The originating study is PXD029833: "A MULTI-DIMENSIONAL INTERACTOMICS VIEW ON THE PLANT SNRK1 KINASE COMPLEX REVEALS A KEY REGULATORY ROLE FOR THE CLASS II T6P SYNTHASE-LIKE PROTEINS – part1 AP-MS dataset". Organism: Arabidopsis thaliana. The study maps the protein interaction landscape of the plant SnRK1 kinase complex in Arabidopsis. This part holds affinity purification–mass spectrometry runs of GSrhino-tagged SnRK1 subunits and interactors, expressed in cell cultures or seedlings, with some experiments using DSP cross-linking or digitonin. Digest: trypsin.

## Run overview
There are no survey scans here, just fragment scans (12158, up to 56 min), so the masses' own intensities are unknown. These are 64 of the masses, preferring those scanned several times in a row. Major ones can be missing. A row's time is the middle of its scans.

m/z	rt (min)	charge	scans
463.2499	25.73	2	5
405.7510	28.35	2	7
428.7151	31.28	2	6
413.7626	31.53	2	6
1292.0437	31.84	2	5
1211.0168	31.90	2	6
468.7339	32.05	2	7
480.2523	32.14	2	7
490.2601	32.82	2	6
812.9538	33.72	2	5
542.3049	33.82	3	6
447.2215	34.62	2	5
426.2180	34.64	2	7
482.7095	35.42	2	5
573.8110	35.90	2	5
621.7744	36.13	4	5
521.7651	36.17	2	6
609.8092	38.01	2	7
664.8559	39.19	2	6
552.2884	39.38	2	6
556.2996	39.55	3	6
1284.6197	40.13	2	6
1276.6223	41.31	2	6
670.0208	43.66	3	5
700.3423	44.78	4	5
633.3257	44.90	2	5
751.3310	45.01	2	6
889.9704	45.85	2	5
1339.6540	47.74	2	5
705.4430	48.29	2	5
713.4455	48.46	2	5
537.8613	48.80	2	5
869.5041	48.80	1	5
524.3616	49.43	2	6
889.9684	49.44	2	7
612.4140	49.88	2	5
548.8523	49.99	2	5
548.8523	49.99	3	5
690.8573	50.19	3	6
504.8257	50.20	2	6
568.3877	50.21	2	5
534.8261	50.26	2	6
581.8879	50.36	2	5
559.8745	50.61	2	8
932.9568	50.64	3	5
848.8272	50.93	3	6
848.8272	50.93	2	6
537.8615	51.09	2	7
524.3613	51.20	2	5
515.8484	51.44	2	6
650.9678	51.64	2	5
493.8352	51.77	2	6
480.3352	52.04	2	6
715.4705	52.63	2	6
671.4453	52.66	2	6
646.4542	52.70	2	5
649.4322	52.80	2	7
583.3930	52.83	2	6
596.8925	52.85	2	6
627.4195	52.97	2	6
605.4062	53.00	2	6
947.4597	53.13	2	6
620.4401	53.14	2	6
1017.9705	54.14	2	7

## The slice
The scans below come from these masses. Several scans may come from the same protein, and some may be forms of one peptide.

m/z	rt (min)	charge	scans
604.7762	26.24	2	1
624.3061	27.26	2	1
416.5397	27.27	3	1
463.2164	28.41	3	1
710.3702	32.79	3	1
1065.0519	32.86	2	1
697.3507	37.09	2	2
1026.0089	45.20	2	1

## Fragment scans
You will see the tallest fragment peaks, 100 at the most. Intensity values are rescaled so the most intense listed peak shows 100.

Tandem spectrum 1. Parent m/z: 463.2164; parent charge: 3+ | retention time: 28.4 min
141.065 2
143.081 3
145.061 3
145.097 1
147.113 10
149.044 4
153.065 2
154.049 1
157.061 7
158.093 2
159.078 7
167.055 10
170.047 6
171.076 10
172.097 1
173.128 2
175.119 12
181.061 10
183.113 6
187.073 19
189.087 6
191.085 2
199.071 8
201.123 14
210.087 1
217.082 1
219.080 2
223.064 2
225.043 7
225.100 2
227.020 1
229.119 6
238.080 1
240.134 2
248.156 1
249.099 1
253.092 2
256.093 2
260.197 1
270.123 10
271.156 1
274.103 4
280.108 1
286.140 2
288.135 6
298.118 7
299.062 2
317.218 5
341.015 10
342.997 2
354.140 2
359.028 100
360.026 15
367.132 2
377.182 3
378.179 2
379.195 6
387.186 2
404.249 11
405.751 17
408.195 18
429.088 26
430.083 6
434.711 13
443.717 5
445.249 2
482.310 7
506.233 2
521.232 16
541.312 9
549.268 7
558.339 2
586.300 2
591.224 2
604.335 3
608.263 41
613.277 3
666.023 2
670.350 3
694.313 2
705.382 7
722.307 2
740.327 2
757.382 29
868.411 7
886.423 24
Ion assignments: {"147.113": "y1", "260.197": "y2", "317.218": "y3", "404.249": "y4", "541.312": "y5", "271.156": "y5++", "670.350": "y6", "757.382": "y7", "379.195": "y7++", "886.423": "y8", "443.717": "y8++", "217.082": "b2", "274.103": "b3", "868.411": "y8-H2O", "434.711": "y8-H2O++", "199.071": "b2-H2O", "256.093": "b3-H2O", "189.087": "a2", "286.140": "internal GEV", "354.140": "internal SEH"}
Leading candidate: ESGEVESEHSGLK
Posterior probability: 0.99
Not ruled out: -
Source protein: Cleavage and polyadenylation specificity factor subunit 3-I (CPSF73-I, Q9C952)

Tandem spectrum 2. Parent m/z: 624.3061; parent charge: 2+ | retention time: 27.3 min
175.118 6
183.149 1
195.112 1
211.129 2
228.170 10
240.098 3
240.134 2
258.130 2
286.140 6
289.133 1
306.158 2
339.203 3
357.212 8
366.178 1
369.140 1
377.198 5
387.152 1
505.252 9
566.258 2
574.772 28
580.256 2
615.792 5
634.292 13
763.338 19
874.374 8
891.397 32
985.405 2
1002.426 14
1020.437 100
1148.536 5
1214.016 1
Ion assignments: {"175.118": "y1", "306.158": "y2", "377.198": "y3", "505.252": "y4", "634.292": "y5", "763.338": "y6", "891.397": "y7", "1020.437": "y8", "1148.536": "y9", "574.772": "y9++", "228.170": "b2", "357.212": "b3", "289.133": "y2-NH3", "874.374": "y7-NH3", "1002.426": "y8-H2O", "566.258": "y9-NH3++", "339.203": "b3-H2O", "615.792": "parent-NH3++", "369.140": "internal EQE-H2O", "387.152": "internal EQE"}
Leading candidate: VKEQEEQAMR
Posterior probability: 0.99
Not ruled out: -
Source protein: hypothetical protein (At3g52220, A0A384L4L6)

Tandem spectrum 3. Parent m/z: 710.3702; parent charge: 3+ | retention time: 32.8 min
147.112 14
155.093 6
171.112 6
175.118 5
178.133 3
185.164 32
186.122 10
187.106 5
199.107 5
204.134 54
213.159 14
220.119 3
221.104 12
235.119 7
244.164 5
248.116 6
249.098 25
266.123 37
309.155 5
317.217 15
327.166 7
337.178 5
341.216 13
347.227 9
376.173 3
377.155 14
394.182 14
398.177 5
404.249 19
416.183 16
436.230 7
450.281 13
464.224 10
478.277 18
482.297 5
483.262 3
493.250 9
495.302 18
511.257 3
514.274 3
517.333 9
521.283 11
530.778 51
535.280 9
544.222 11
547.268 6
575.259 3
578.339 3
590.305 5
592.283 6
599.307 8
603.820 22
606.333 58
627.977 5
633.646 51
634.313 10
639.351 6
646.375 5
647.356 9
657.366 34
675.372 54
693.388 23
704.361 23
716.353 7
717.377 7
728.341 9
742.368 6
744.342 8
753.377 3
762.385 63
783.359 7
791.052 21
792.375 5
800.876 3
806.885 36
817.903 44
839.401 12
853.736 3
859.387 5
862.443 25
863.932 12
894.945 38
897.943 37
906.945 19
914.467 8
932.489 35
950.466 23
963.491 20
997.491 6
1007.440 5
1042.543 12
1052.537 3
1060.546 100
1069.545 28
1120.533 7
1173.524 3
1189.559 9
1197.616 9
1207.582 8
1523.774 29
Ion assignments: {"147.112": "y1", "204.134": "y2", "317.217": "y3", "404.249": "y4", "517.333": "y5", "646.375": "y6", "862.443": "y8", "963.491": "y9", "1060.546": "y10", "530.778": "y10++", "1197.616": "y11", "599.307": "y11++", "1523.774": "y14", "762.385": "y14++", "894.945": "y16++", "213.159": "b2", "341.216": "b3", "478.277": "b4", "606.333": "b5", "932.489": "b8", "1069.545": "b9", "535.280": "b9++", "742.368": "b13++", "806.885": "b14++", "906.945": "b16++", "186.122": "y2-H2O", "187.106": "y2-NH3", "1042.543": "y10-H2O", "590.305": "y11-H2O++", "753.377": "y14-H2O++", "817.903": "y15-NH3++", "950.466": "y17-NH3++", "897.943": "b16-H2O++", "185.164": "a2", "450.281": "a4", "578.339": "a5", "704.361": "parent-H2O+++", "171.112": "internal IG", "199.107": "internal PT", "235.119": "internal HP", "266.123": "internal QH", "309.155": "internal QPT-H2O", "327.166": "internal QPT", "394.182": "internal QHQ", "464.224": "internal HQPT", "493.250": "internal VQHQ", "544.222": "internal PTSEE"}
Leading candidate: LVQHQPTQHPTSEELSIGK
Posterior probability: 0.99
Not ruled out: -
Source protein: Small COPII coat GTPase SAR1A (SAR1A, O04834) (or a close relative)

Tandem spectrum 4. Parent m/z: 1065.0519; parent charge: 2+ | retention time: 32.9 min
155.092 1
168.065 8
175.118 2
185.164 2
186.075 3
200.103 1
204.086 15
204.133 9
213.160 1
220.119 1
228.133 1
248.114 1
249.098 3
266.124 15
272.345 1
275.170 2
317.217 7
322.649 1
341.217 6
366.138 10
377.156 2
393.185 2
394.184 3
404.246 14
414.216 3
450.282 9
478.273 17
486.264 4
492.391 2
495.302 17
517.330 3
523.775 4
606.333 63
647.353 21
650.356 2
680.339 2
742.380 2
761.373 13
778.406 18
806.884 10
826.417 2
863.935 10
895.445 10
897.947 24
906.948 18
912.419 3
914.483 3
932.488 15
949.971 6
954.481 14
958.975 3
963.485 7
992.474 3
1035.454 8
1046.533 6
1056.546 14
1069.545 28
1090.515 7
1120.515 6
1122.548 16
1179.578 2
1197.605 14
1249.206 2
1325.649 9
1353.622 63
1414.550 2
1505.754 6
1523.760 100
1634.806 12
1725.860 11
Same neutral mass as scan 3, in a different charge state and at about the same time. Recurring here: scan 3's b16++, y2, y3, y4, y5, y9, y11 and y14.
Ion assignments: {"204.133": "y2", "317.217": "y3", "404.246": "y4", "517.330": "y5", "963.485": "y9", "1197.605": "y11", "1325.649": "y12", "1523.760": "y14", "826.417": "y15++", "958.975": "y17++", "213.160": "b2", "341.217": "b3", "478.273": "b4", "606.333": "b5", "932.488": "b8", "1069.545": "b9", "742.380": "b13++", "806.884": "b14++", "1725.860": "b15", "906.948": "b16++", "1179.578": "y11-H2O", "1505.754": "y14-H2O", "1634.806": "y15-NH3", "949.971": "y17-H2O++", "914.483": "b8-H2O", "897.947": "b16-H2O++", "954.481": "b17-H2O++", "185.164": "a2", "450.282": "a4", "1056.546": "parent-NH3++", "228.133": "internal VQ", "266.124": "internal QH", "394.184": "internal QHQ"}
Leading candidate: LVQHQPTQHPTSEELSIGK
Posterior probability: 0.99
Not ruled out: -
Source protein: Small COPII coat GTPase SAR1A (SAR1A, O04834) (or a close relative)

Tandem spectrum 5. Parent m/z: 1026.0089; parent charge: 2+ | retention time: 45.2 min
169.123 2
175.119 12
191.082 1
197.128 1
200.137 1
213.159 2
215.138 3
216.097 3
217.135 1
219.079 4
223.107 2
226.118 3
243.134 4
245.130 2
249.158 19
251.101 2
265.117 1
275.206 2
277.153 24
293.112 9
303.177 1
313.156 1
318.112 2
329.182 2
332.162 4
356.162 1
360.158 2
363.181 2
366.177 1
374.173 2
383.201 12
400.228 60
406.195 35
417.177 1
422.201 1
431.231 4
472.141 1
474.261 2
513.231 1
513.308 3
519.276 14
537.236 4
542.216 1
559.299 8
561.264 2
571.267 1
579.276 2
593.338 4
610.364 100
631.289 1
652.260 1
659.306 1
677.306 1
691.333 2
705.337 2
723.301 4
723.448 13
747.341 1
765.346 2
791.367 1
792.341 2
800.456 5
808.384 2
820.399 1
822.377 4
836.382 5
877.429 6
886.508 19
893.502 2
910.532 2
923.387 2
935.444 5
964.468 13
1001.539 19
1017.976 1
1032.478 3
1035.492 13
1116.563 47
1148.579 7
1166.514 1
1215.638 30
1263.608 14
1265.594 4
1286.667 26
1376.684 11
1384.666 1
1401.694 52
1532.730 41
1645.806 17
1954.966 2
Ion assignments: {"175.119": "y1", "303.177": "y2", "400.228": "y3", "513.308": "y4", "610.364": "y5", "723.448": "y6", "886.508": "y7", "1001.539": "y8", "1116.563": "y9", "1215.638": "y10", "1286.667": "y11", "1401.694": "y12", "1532.730": "y13", "1645.806": "y14", "277.153": "b2", "406.195": "b3", "519.276": "b4", "765.346": "b6", "836.382": "b7", "935.444": "b8", "383.201": "y3-NH3", "593.338": "y5-NH3", "1384.666": "y12-NH3", "747.341": "b6-H2O", "1032.478": "b9-H2O", "249.158": "a2", "808.384": "a7", "215.138": "internal EL-CO", "217.135": "internal LM-CO", "226.118": "internal PQ", "243.134": "internal EL", "245.130": "internal LM", "265.117": "internal YE-CO", "293.112": "internal YE", "318.112": "internal MDA", "356.162": "internal ELM-H2O", "360.158": "internal LMD", "374.173": "internal ELM", "417.177": "internal MDAV", "537.236": "internal YELM"}
Leading candidate: IYELMDAVDDYIPIPQR
Posterior probability: 0.99
Not ruled out: -
Source protein: Elongation factor Tu, chloroplastic (TUFA, P17745)

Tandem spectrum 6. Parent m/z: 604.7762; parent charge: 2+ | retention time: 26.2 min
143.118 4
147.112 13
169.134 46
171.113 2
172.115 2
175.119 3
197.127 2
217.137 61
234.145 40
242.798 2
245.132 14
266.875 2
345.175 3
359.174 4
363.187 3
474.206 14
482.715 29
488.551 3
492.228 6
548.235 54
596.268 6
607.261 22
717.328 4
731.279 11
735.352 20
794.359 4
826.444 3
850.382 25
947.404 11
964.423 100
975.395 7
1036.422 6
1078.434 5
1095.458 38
Ion assignments: {"147.112": "y1", "234.145": "y2", "363.187": "y3", "492.228": "y4", "607.261": "y5", "735.352": "y6", "850.382": "y7", "964.423": "y8", "482.715": "y8++", "1095.458": "y9", "548.235": "y9++", "245.132": "b2", "359.174": "b3", "474.206": "b4", "717.328": "b6", "345.175": "y3-H2O", "947.404": "y8-NH3", "1078.434": "y9-NH3", "217.137": "a2", "596.268": "parent-NH3++"}
Leading candidate: IMNDKDEESK
Posterior probability: 0.99
Not ruled out: -
Source protein: Elongation factor Tu, chloroplastic (TUFA, P17745)

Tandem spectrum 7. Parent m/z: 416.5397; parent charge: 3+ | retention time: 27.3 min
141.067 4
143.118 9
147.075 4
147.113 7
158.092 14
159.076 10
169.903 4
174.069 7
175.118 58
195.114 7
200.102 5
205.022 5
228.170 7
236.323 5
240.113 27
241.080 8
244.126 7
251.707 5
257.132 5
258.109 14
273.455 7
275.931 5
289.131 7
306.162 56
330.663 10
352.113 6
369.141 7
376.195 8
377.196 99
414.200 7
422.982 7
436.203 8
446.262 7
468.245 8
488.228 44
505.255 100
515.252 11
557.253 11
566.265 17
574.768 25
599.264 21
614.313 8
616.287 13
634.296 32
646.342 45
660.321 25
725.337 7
The same neutral mass as scan 2, in a different charge state and at about the same time. Recurring here: scan 2's b2, y1, y2, y3, y4, y5 and y9++.
Ion assignments: {"175.118": "y1", "306.162": "y2", "377.196": "y3", "505.255": "y4", "634.296": "y5", "574.768": "y9++", "228.170": "b2", "614.313": "b5", "158.092": "y1-NH3", "289.131": "y2-NH3", "488.228": "y4-NH3", "616.287": "y5-H2O", "468.245": "b4-NH3", "200.102": "internal QA", "258.109": "internal EQ"}
Leading candidate: VKEQEEQAMR
Posterior probability: 0.99
Not ruled out: -
Source protein: hypothetical protein (At3g52220, A0A384L4L6)

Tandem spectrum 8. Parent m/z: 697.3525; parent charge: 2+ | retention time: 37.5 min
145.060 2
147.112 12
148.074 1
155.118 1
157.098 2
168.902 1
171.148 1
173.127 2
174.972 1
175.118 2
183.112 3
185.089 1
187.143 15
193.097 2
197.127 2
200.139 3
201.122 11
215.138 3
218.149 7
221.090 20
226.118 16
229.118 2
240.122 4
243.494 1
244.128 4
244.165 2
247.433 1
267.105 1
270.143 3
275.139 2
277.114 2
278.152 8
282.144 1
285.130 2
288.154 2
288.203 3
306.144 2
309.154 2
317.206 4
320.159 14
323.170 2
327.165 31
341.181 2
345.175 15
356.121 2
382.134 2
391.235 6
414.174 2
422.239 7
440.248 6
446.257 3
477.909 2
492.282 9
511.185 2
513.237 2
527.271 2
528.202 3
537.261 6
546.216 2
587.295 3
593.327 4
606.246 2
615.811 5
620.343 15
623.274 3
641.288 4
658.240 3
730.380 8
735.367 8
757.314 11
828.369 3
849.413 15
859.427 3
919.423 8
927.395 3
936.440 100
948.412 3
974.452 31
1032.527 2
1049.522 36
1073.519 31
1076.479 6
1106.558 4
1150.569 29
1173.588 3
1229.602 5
Ion assignments: {"147.112": "y1", "278.152": "y2", "391.235": "y3", "492.282": "y4", "620.343": "y6", "735.367": "y7", "849.413": "y8", "936.440": "y9", "1049.522": "y10", "1150.569": "y11", "145.060": "b2", "244.128": "b3", "345.175": "b4", "919.423": "y9-NH3", "226.118": "b3-H2O", "327.165": "b4-H2O", "440.248": "b5-H2O", "173.127": "internal VT-CO", "183.112": "internal VT-H2O", "187.143": "internal TI-CO", "197.127": "internal TI-H2O", "201.122": "internal VT", "215.138": "internal TI", "270.143": "internal SVT-H2O", "288.154": "internal SVT"}
Leading candidate: GSVTISNDGATIMK
Posterior probability: 0.99
Not ruled out: -
Source protein: T-complex protein 1 subunit eta (CCT7, Q9SF16)

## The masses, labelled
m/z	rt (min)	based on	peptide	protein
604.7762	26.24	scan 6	IMNDKDEESK	TUFA
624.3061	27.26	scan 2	VKEQEEQAMR	hypothetical protein (A0A384L4L6)
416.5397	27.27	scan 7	VKEQEEQAMR	hypothetical protein (A0A384L4L6)
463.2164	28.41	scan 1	ESGEVESEHSGLK	CPSF73-I
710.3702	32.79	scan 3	LVQHQPTQHPTSEELSIGK	SAR1A (or a close relative)
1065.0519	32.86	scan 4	LVQHQPTQHPTSEELSIGK	SAR1A (or a close relative)
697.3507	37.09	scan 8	GSVTISNDGATIMK	CCT7
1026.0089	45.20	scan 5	IYELMDAVDDYIPIPQR	TUFA

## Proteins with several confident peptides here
- Scans 5 and 6: 2 peptides of Elongation factor Tu, chloroplastic (TUFA, P17745). These scans cover residues 266-282 and 422-431 of its 476 residues.